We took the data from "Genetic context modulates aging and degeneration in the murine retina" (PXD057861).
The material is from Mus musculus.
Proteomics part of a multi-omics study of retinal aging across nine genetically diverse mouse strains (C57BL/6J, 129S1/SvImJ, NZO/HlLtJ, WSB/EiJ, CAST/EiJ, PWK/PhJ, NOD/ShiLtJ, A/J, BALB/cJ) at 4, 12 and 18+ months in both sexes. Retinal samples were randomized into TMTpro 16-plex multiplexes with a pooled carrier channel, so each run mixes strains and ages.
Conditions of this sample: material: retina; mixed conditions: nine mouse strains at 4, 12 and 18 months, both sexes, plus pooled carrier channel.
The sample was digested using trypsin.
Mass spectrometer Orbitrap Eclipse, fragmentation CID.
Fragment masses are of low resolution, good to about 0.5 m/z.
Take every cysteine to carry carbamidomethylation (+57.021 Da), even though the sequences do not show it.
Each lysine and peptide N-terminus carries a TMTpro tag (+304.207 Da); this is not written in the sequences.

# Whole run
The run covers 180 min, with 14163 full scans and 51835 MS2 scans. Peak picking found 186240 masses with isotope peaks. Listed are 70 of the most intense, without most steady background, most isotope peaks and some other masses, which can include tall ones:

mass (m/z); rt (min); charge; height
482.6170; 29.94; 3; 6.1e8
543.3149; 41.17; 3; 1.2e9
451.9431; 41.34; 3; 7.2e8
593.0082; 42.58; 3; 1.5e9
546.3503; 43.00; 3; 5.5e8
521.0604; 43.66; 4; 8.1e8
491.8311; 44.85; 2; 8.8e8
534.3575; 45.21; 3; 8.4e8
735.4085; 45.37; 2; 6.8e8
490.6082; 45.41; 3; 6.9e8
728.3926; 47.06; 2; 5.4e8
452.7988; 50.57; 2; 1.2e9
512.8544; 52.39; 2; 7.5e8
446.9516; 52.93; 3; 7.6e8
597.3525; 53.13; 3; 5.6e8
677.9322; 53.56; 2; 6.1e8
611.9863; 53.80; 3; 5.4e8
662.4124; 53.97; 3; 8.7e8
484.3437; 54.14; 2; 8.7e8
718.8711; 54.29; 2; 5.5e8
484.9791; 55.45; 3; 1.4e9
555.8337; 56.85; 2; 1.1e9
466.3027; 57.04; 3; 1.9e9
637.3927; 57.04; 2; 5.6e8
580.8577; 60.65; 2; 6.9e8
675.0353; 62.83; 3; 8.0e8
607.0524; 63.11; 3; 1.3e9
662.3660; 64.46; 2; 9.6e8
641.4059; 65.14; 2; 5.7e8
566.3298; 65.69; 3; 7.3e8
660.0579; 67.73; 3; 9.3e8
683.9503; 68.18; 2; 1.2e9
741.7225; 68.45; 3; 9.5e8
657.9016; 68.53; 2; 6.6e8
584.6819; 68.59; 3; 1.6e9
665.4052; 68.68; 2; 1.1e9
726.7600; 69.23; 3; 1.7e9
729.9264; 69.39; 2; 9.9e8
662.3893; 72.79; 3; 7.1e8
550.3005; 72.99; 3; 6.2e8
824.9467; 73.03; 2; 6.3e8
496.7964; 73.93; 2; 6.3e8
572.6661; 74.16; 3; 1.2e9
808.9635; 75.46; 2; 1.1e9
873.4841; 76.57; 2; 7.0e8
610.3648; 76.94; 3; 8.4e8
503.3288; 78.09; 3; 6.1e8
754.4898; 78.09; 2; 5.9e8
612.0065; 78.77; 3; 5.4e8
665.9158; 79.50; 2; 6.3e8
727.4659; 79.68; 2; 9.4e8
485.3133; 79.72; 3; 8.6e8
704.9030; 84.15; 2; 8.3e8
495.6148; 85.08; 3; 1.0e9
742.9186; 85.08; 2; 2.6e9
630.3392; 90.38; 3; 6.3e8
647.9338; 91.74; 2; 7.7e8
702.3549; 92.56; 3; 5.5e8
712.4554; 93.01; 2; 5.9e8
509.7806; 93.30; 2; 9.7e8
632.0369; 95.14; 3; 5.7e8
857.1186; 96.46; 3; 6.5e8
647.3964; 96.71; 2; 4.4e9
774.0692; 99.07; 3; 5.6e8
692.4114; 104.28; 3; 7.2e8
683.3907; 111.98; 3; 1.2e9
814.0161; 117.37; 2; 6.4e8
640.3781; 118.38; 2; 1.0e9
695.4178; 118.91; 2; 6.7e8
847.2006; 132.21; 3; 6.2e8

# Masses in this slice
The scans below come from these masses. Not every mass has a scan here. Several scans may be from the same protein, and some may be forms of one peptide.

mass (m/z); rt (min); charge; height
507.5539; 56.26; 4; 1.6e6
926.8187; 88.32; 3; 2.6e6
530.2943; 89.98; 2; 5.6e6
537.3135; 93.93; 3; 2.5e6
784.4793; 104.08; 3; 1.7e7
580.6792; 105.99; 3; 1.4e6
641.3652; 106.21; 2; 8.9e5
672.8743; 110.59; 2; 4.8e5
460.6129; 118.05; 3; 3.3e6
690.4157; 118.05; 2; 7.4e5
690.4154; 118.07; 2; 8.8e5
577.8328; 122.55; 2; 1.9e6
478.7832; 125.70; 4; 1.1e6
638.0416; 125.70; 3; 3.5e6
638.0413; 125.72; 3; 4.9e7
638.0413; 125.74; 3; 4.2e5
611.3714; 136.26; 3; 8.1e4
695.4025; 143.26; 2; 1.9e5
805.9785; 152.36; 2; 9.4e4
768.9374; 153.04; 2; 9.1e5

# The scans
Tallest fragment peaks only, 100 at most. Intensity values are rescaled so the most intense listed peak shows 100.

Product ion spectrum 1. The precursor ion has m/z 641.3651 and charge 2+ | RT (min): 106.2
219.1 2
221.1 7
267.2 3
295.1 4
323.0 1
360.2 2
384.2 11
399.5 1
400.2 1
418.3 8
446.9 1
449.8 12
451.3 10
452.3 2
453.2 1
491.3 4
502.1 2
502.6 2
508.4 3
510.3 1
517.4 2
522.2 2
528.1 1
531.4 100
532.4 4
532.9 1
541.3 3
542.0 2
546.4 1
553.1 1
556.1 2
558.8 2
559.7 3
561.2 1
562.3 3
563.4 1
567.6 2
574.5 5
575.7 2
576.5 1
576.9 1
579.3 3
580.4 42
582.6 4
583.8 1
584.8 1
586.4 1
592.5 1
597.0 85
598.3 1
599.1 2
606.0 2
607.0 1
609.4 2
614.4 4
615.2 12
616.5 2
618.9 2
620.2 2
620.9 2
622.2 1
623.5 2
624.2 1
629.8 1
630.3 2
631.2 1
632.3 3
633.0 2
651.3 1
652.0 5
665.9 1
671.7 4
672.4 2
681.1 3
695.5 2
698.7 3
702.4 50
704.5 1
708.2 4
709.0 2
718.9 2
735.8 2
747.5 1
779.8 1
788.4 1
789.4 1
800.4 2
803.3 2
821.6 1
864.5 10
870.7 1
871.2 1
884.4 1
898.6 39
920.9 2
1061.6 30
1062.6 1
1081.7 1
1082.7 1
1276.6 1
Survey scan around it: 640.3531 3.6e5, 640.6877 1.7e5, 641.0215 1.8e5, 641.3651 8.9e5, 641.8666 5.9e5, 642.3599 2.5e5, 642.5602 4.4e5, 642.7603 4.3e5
Candidate: IGVGAPVYMA (prob. 0.99)
Source protein: Core histone macro-H2A.1 (Macroh2a1, Q9QZQ8)
Ion assignments:
m/z 221.1: y2
m/z 384.2: y3
m/z 418.3: b1
m/z 562.3: y5-H2O
m/z 563.4: y5-H2O M+1
m/z 574.5: b3
m/z 575.7: b3 M+1
m/z 580.4: y5
m/z 614.4: b4-NH3
m/z 632.3: parent-H2O++
m/z 702.4: b5
m/z 708.2: y7
m/z 864.5: y9
m/z 898.6: b7
m/z 1061.6: b8
m/z 1062.6: b8 M+1

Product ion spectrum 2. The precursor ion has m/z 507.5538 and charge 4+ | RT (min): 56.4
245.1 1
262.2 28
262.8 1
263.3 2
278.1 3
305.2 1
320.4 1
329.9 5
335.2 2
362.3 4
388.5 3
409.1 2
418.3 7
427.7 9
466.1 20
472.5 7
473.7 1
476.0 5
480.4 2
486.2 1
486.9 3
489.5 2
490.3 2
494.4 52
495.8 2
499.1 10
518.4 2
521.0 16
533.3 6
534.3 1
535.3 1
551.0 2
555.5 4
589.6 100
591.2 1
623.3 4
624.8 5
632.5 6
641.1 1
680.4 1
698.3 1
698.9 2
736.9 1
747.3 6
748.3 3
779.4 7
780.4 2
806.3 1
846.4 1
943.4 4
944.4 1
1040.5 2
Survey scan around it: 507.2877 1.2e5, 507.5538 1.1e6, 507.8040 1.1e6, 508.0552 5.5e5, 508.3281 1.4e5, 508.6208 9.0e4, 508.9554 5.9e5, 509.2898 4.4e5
Candidate: LHKPPVDVGVDSR (prob. 0.99)
Source protein: Monocarboxylate transporter 4 (Slc16a3, P57787)
Ion assignments:
m/z 262.2: y2
m/z 278.1: b2++
m/z 418.3: b1
m/z 427.7: b6+++
m/z 466.1: b7+++
m/z 472.5: y9++
m/z 494.4: b3++
m/z 499.1: b8+++
m/z 521.0: y10++
m/z 533.3: y5
m/z 534.3: y5 M+1
m/z 555.5: b2
m/z 589.6: b11+++
m/z 747.3: y7
m/z 748.3: y7 M+1
m/z 943.4: y9
m/z 944.4: y9 M+1

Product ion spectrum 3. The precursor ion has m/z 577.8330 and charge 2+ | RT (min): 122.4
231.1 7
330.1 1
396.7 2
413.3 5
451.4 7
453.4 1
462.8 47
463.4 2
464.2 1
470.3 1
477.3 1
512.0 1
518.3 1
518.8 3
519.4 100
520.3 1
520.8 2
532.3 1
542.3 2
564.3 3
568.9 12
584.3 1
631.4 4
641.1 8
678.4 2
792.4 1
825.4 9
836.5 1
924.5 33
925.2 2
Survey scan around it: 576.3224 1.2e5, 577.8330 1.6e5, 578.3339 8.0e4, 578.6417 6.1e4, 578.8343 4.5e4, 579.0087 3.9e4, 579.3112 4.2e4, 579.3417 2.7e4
Candidate: GMGGAFVLV (prob. 0.80)
Source protein: ADP/ATP translocase 1 (Slc25a4, P48962) (or a close relative), if the peptide is right
Ion assignments:
m/z 231.1: y2
m/z 568.9: parent-H2O++
m/z 678.4: b5
m/z 825.4: b6
m/z 924.5: b7

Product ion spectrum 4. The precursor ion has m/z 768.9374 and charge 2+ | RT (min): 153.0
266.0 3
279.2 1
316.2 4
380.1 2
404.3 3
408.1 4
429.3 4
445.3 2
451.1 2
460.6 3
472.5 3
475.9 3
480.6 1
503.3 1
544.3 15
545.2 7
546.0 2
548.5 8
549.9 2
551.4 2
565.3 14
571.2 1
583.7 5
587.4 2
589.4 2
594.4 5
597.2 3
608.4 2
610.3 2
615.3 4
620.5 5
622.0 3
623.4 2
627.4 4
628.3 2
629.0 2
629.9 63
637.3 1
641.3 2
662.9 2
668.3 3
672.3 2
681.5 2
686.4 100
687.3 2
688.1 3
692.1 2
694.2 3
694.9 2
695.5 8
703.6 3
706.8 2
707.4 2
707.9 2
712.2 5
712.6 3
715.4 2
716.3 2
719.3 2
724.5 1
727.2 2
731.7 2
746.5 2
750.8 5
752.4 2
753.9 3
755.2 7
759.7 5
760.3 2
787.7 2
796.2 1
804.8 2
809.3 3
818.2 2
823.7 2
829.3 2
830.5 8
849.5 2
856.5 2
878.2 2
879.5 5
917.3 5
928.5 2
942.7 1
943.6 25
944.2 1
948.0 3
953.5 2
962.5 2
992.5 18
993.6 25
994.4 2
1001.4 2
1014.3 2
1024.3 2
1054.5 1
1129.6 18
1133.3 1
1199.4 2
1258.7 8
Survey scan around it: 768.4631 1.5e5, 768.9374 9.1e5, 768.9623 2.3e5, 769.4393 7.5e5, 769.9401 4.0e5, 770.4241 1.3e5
Candidate: VSEPLLWELF (prob. 0.85)
Source protein: Splicing factor 3B subunit 4 (Sf3b4, Q8QZY9)
Ion assignments:
m/z 404.3: b1
m/z 408.1: y3
m/z 594.4: y4
m/z 620.5: b3
m/z 707.4: y5
m/z 830.5: b5
m/z 943.6: b6
m/z 1129.6: b7
m/z 1258.7: b8

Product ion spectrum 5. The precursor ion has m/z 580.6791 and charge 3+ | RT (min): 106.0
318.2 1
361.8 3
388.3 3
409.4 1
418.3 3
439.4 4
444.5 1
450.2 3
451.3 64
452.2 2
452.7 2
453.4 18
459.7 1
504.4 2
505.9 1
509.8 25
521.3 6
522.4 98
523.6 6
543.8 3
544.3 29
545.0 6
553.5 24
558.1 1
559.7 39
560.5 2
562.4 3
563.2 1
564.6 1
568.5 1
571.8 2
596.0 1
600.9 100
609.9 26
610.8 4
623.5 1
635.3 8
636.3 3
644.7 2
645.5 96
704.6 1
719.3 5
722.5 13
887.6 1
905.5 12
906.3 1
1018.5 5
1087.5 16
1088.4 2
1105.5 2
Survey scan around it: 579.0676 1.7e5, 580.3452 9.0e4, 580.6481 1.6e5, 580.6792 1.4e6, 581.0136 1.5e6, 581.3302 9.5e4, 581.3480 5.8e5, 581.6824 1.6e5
Candidate: VEEGWLSLAK (prob. 0.99)
Source protein: Vacuolar ATPase assembly protein VMA22 (Vma22, Q8VE99)
Ion assignments:
m/z 361.8: y4++
m/z 418.3: y5++
m/z 451.3: y1
m/z 452.2: y1 M+1
m/z 453.4: b5++
m/z 509.8: b6++
m/z 522.4: y2
m/z 523.6: y2 M+1
m/z 544.3: b7-H2O++
m/z 553.5: b7++
m/z 600.9: b8-H2O++
m/z 609.9: b8++
m/z 635.3: y3
m/z 645.5: b9++
m/z 719.3: b4
m/z 722.5: y4
m/z 905.5: b5
m/z 906.3: b5 M+1
m/z 1018.5: b6
m/z 1087.5: b7-H2O
m/z 1088.4: b7-H2O M+1
m/z 1105.5: b7

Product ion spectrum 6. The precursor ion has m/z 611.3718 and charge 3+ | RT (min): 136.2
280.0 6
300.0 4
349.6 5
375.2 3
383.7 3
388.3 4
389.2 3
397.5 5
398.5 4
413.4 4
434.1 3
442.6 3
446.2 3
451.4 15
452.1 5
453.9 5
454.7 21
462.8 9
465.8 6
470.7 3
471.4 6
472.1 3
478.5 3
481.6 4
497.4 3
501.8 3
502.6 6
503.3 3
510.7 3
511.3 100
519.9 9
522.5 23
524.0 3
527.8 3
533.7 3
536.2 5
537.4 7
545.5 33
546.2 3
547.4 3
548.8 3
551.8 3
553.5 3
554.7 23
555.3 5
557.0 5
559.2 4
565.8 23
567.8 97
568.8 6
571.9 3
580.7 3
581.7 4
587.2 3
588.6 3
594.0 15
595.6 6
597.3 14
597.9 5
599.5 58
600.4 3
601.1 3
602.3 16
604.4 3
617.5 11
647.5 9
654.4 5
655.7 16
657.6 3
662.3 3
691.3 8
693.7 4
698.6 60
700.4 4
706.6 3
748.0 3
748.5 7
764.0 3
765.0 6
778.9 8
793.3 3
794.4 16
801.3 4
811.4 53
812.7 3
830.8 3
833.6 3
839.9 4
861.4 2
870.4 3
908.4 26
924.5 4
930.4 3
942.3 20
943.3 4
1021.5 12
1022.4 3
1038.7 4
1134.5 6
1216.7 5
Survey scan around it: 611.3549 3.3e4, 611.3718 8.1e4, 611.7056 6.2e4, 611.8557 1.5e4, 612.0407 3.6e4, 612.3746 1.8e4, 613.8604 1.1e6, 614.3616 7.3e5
Candidate: INDFNLIVPILTR (prob. 0.99)
Source protein: DnaJ homolog subfamily C member 28 (Dnajc28, Q8VCE1)
Ion assignments:
m/z 454.7: b5++ or y8-NH3++
m/z 462.8: y8++
m/z 511.3: b6++
m/z 519.9: y9++
m/z 567.8: b7++
m/z 599.5: y5
m/z 600.4: y5 M+1
m/z 617.5: b8++
m/z 647.5: b3
m/z 698.6: y6
m/z 794.4: b4
m/z 811.4: y7
m/z 908.4: b5
m/z 924.5: y8
m/z 1021.5: b6
m/z 1022.4: b6 M+1
m/z 1038.7: y9

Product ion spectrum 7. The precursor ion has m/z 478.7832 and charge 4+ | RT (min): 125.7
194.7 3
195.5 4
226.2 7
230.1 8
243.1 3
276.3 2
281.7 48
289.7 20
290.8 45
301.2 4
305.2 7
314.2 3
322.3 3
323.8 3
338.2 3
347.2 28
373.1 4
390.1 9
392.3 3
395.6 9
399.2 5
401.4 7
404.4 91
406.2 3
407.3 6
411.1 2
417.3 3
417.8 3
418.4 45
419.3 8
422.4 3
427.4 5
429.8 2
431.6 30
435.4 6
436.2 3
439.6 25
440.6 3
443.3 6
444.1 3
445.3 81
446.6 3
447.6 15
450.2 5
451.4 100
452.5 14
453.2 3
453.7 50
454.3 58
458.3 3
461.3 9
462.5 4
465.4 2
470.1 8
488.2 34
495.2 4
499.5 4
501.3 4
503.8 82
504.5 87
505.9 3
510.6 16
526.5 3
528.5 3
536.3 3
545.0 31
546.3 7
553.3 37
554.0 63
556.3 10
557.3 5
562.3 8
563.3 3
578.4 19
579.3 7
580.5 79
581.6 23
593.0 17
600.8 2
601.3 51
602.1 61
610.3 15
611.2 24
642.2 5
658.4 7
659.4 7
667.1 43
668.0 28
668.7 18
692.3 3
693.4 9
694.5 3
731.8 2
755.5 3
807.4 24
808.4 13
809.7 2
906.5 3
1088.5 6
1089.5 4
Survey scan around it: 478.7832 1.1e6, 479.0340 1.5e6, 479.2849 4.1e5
Candidate: ICNDVLSLLEK (prob. 0.99)
Source protein: 14-3-3 protein zeta/delta (Ywhaz, P63101)
Ion assignments:
m/z 289.7: b2++
m/z 290.8: y2++
m/z 418.4: b1
m/z 419.3: b1 M+1
m/z 447.6: y5++
m/z 451.4: y1
m/z 452.5: y1 M+1
m/z 453.7: b5++
m/z 503.8: y6++
m/z 510.6: b6++
m/z 553.3: y7++
m/z 562.3: y2-H2O
m/z 563.3: y2-H2O M+1
m/z 578.4: b2
m/z 579.3: b2 M+1
m/z 580.5: y2
m/z 581.6: y2 M+1
m/z 610.3: b8++
m/z 611.2: y8++
m/z 667.1: b9++
m/z 692.3: b3
m/z 693.4: y3
m/z 694.5: y3 M+1
m/z 807.4: b4
m/z 808.4: b4 M+1
m/z 906.5: b5

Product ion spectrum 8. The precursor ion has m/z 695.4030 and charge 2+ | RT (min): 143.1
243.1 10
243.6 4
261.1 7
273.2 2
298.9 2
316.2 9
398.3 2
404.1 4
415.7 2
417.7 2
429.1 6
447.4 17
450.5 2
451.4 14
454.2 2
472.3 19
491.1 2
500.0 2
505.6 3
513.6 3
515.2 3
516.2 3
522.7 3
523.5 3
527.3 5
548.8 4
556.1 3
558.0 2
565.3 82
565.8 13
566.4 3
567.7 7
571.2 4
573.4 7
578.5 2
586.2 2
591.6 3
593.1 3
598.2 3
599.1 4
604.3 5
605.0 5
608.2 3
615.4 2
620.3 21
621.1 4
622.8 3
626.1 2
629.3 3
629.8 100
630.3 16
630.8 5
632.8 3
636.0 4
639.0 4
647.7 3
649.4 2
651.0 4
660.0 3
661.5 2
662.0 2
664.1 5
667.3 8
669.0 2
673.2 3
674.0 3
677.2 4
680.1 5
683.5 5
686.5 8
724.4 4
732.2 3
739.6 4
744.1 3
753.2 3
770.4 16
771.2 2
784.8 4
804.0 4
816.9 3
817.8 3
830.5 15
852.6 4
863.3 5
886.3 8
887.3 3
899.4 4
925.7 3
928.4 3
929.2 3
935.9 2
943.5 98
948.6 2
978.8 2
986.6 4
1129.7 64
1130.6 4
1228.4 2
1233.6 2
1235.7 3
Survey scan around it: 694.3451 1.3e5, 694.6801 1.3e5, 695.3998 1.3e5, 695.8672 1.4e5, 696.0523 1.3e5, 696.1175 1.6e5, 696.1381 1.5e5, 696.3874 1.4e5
Compared with scan 4, the neutral mass is about 147.07 Da lighter. Recurring here: that scan's b3, b5, b6 and b7. Shifted by that mass: that scan's y3 to 261.1 (y2 here), y4 to 447.4 (y3 here).
Candidate: VSEPLLWEL (prob. 0.99)
Source protein: Splicing factor 3B subunit 4 (Sf3b4, Q8QZY9)
Ion assignments:
m/z 243.1: y2-H2O
m/z 261.1: y2
m/z 429.1: y3-H2O
m/z 447.4: y3
m/z 620.3: b3
m/z 621.1: b3 M+1
m/z 770.4: y6
m/z 771.2: y6 M+1
m/z 830.5: b5
m/z 899.4: y7
m/z 943.5: b6
m/z 986.6: y8
m/z 1129.7: b7
m/z 1130.6: b7 M+1

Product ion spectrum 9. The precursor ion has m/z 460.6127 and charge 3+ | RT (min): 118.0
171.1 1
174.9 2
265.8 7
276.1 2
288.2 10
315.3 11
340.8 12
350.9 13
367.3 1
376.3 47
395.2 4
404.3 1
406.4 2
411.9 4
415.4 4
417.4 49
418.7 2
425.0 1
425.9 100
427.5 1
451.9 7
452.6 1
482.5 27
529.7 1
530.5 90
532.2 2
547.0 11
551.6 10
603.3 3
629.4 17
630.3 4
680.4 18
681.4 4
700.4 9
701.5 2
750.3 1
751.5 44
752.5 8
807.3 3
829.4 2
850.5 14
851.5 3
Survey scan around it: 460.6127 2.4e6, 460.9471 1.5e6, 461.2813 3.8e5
Candidate: FVEAVLELR (prob. 0.99)
Source protein: Core histone macro-H2A.1 (Macroh2a1, Q9QZQ8)
Ion assignments:
m/z 265.8: y4++
m/z 288.2: y2
m/z 315.3: y5++
m/z 340.8: b3++
m/z 350.9: y6++
m/z 376.3: b4++
m/z 415.4: y7++
m/z 417.4: y3
m/z 425.9: b5++
m/z 482.5: b6++
m/z 530.5: y4
m/z 547.0: b7++
m/z 551.6: b2
m/z 603.3: b8++
m/z 629.4: y5
m/z 630.3: y5 M+1
m/z 680.4: b3
m/z 681.4: b3 M+1
m/z 700.4: y6
m/z 701.5: y6 M+1
m/z 751.5: b4
m/z 752.5: b4 M+1
m/z 850.5: b5
m/z 851.5: b5 M+1

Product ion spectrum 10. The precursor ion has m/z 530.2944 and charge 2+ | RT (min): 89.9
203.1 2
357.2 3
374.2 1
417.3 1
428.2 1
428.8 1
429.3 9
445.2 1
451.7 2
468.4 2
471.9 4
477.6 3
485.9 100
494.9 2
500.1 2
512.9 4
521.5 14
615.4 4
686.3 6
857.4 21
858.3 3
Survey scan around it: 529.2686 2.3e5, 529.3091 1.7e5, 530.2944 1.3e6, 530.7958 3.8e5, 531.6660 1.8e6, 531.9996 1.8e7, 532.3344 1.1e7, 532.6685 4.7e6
Candidate: YFAGNLA (prob. 0.98)
Source protein: ADP/ATP translocase 1 (Slc25a4, P48962) (or a close relative)
Ion assignments:
m/z 203.1: y2
m/z 357.2: y4-NH3
m/z 468.4: b1
m/z 521.5: parent-H2O++
m/z 615.4: b2
m/z 686.3: b3
m/z 857.4: b5
m/z 858.3: b5 M+1

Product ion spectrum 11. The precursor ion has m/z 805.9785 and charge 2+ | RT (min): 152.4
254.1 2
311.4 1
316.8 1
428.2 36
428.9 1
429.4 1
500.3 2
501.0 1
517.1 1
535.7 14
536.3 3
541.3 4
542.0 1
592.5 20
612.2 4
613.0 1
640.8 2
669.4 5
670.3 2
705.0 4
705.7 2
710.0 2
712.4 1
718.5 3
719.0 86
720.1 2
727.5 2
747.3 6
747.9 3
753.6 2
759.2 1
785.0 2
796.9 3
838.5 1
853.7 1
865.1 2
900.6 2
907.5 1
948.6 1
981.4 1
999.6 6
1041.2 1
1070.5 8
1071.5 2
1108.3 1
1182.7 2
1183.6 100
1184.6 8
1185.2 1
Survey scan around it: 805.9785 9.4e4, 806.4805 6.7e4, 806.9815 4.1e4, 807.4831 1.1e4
Candidate: ALTYFVALPGVGV (prob. 0.90)
Source protein: Cytochrome c oxidase subunit 6A1, mitochondrial (Cox6a1, P43024)
Ion assignments:
m/z 428.2: y5
m/z 541.3: y6
m/z 612.2: y7
m/z 613.0: y7 M+1
m/z 796.9: parent-H2O++
m/z 999.6: b6
m/z 1070.5: b7
m/z 1071.5: b7 M+1
m/z 1183.6: b8
m/z 1184.6: b8 M+1

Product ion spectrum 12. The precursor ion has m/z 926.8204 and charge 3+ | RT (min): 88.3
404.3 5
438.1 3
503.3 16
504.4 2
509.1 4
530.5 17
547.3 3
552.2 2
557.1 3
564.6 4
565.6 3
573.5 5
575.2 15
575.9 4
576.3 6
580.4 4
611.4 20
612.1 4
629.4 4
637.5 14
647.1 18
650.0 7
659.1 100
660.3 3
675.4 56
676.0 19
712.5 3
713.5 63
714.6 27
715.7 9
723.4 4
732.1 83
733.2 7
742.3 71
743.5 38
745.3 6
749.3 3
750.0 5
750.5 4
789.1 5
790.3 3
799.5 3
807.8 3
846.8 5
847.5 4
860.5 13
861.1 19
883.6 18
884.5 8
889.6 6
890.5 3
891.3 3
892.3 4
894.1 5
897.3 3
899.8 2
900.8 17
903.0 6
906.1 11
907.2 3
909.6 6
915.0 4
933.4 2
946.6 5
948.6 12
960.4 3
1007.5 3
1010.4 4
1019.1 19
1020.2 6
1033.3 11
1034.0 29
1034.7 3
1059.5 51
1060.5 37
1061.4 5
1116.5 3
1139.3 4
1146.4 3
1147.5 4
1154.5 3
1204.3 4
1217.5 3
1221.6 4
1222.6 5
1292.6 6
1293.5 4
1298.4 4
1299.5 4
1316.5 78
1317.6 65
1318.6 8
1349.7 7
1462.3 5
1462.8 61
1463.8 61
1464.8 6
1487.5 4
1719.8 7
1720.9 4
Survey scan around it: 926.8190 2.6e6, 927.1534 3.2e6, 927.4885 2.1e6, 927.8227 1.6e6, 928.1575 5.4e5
Candidate: VVPLP(+15.99)GPP(+15.99)GAAGLP(+15.99)GSP(+15.99)GFP(+15.99)GPQGDR (prob. 0.70)
Source protein: Collagen alpha-1(IV) chain (Col4a1, P02463), if the peptide is right
Ion assignments:
m/z 404.3: b1
m/z 503.3: b2
m/z 504.4: b2 M+1
m/z 530.5: y10++
m/z 611.4: b10++ or y6-H2O
m/z 629.4: y6
m/z 647.1: b11++
m/z 659.1: y13++
m/z 675.4: b12++
m/z 713.5: b4
m/z 714.6: b4 M+1
m/z 732.1: b13++
m/z 742.3: y7
m/z 743.5: y7 M+1
m/z 860.5: b16++
m/z 883.6: b6
m/z 884.5: b6 M+1
m/z 899.8: y19++
m/z 948.6: y20++
m/z 1019.1: b19++
m/z 1034.0: y22++
m/z 1059.5: y10
m/z 1060.5: y10 M+1
m/z 1146.4: y11
m/z 1292.6: b11
m/z 1293.5: b11 M+1
m/z 1299.5: y13-NH3
m/z 1316.5: y13
m/z 1317.6: y13 M+1
m/z 1349.7: b12
m/z 1462.8: b13
m/z 1463.8: b13 M+1
m/z 1719.8: b16
m/z 1720.9: b16 M+1

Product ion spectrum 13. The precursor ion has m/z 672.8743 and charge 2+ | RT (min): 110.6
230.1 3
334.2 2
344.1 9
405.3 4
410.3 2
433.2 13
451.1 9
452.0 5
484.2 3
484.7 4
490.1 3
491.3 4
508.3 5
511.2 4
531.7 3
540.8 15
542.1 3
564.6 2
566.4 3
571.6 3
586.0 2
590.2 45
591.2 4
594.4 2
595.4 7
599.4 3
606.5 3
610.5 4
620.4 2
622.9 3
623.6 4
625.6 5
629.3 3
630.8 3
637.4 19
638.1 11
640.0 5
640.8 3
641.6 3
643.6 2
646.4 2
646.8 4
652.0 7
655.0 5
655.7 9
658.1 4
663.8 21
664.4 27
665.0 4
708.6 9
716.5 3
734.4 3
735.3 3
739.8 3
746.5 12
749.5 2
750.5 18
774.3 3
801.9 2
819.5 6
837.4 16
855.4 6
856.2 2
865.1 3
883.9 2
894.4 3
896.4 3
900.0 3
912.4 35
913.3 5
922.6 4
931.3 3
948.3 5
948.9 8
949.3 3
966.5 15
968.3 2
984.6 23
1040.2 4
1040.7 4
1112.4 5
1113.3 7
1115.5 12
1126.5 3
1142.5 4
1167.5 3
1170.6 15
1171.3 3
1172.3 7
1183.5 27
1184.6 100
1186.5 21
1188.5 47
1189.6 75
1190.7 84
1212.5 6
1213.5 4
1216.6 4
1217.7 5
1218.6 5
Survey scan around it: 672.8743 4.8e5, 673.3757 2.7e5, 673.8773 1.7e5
Candidate: QGFLSFWR (prob. 0.99)
Source protein: ADP/ATP translocase 1 (Slc25a4, P48962)
Ion assignments:
m/z 344.1: y2-NH3
m/z 405.3: a1
m/z 433.2: b1
m/z 508.3: y3
m/z 595.4: y4
m/z 620.4: b3-NH3
m/z 637.4: b3
m/z 663.8: parent-H2O++
m/z 708.6: y5
m/z 750.5: b4
m/z 819.5: b5-H2O
m/z 837.4: b5 or y6-H2O
m/z 855.4: y6
m/z 856.2: y6 M+1
m/z 912.4: y7
m/z 913.3: y7 M+1
m/z 966.5: b6-H2O
m/z 984.6: b6
m/z 1170.6: b7

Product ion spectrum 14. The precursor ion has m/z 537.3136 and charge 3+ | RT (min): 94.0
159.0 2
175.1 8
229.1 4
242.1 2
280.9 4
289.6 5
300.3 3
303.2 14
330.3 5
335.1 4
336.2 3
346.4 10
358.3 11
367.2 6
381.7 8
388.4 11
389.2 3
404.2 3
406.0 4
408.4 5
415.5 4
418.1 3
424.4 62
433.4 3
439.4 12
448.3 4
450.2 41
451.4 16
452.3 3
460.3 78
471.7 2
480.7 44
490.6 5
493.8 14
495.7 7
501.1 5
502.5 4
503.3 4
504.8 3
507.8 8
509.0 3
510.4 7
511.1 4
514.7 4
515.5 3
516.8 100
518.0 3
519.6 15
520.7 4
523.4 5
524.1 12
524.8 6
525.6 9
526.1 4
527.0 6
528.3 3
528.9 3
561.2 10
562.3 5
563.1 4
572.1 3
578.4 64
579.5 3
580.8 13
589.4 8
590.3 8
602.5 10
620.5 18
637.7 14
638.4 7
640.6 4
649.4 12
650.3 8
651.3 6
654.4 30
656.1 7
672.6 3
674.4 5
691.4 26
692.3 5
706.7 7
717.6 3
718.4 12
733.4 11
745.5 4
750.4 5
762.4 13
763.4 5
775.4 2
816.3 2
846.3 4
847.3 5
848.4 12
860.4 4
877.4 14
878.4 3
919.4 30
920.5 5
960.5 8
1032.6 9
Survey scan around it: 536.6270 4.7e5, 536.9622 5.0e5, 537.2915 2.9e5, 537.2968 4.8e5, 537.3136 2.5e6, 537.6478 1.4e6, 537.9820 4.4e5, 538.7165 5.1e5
Candidate: TLTIDAIQFQR (prob. 0.99)
Source protein: Carnitine O-palmitoyltransferase 2, mitochondrial (Cpt2, P52825)
Ion assignments:
m/z 175.1: y1
m/z 303.2: y2
m/z 346.4: y5++
m/z 381.7: y6++
m/z 424.4: b5++
m/z 439.4: y7++
m/z 450.2: y3
m/z 451.4: y3 M+1
m/z 460.3: b6++
m/z 507.8: b7-H2O++
m/z 516.8: b7++
m/z 561.2: y4-NH3
m/z 578.4: y4
m/z 579.5: y4 M+1
m/z 580.8: b8++
m/z 620.5: b3
m/z 654.4: b9++
m/z 691.4: y5
m/z 692.3: y5 M+1
m/z 718.4: b10++
m/z 733.4: b4
m/z 762.4: y6
m/z 763.4: y6 M+1
m/z 848.4: b5
m/z 877.4: y7
m/z 878.4: y7 M+1
m/z 919.4: b6
m/z 920.5: b6 M+1
m/z 1032.6: b7

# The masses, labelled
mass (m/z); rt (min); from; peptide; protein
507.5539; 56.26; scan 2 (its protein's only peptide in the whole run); LHKPPVDVGVDSR; Slc16a3 (rests on one peptide)
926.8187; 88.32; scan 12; VVPLP(+15.99)GPP(+15.99)GAAGLP(+15.99)GSP(+15.99)GFP(+15.99)GPQGDR (uncertain); Col4a1, if the peptide is right
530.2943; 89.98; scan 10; YFAGNLA; Slc25a4 (or a close relative)
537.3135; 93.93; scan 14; TLTIDAIQFQR; Cpt2
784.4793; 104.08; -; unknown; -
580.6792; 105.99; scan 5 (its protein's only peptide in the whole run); VEEGWLSLAK; Vma22 (rests on one peptide)
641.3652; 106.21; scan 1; IGVGAPVYMA; Macroh2a1
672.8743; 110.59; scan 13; QGFLSFWR; Slc25a4
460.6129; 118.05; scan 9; FVEAVLELR; Macroh2a1
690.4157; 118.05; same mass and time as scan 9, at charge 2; FVEAVLELR; Macroh2a1
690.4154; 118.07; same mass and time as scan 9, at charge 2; FVEAVLELR; Macroh2a1
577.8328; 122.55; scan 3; GMGGAFVLV (uncertain); Slc25a4 (or a close relative), if the peptide is right
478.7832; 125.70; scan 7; ICNDVLSLLEK; Ywhaz
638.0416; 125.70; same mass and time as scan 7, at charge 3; ICNDVLSLLEK; Ywhaz
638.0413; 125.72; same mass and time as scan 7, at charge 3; ICNDVLSLLEK; Ywhaz
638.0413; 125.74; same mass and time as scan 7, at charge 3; ICNDVLSLLEK; Ywhaz
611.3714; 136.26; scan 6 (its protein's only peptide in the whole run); INDFNLIVPILTR; Dnajc28 (rests on one peptide)
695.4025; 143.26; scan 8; VSEPLLWEL; Sf3b4
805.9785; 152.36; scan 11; ALTYFVALPGVGV; Cox6a1
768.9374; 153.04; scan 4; VSEPLLWELF; Sf3b4

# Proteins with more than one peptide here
- Scans 1 and 9: 2 peptides of Core histone macro-H2A.1 (Macroh2a1, Q9QZQ8). These scans cover residues 41-50 and 238-246 of its 369 residues.
- Scans 4 and 8: 2 peptides of Splicing factor 3B subunit 4 (Sf3b4, Q8QZY9). These scans cover residues 24-33 of its 424 residues.
- Scans 10 and 13: 2 peptides of ADP/ATP translocase 1 (Slc25a4, P48962). These scans cover residues 65-72 and 112-118 of its 298 residues. 1 of the peptides could also come from a close relative. Scan 3 may belong here too.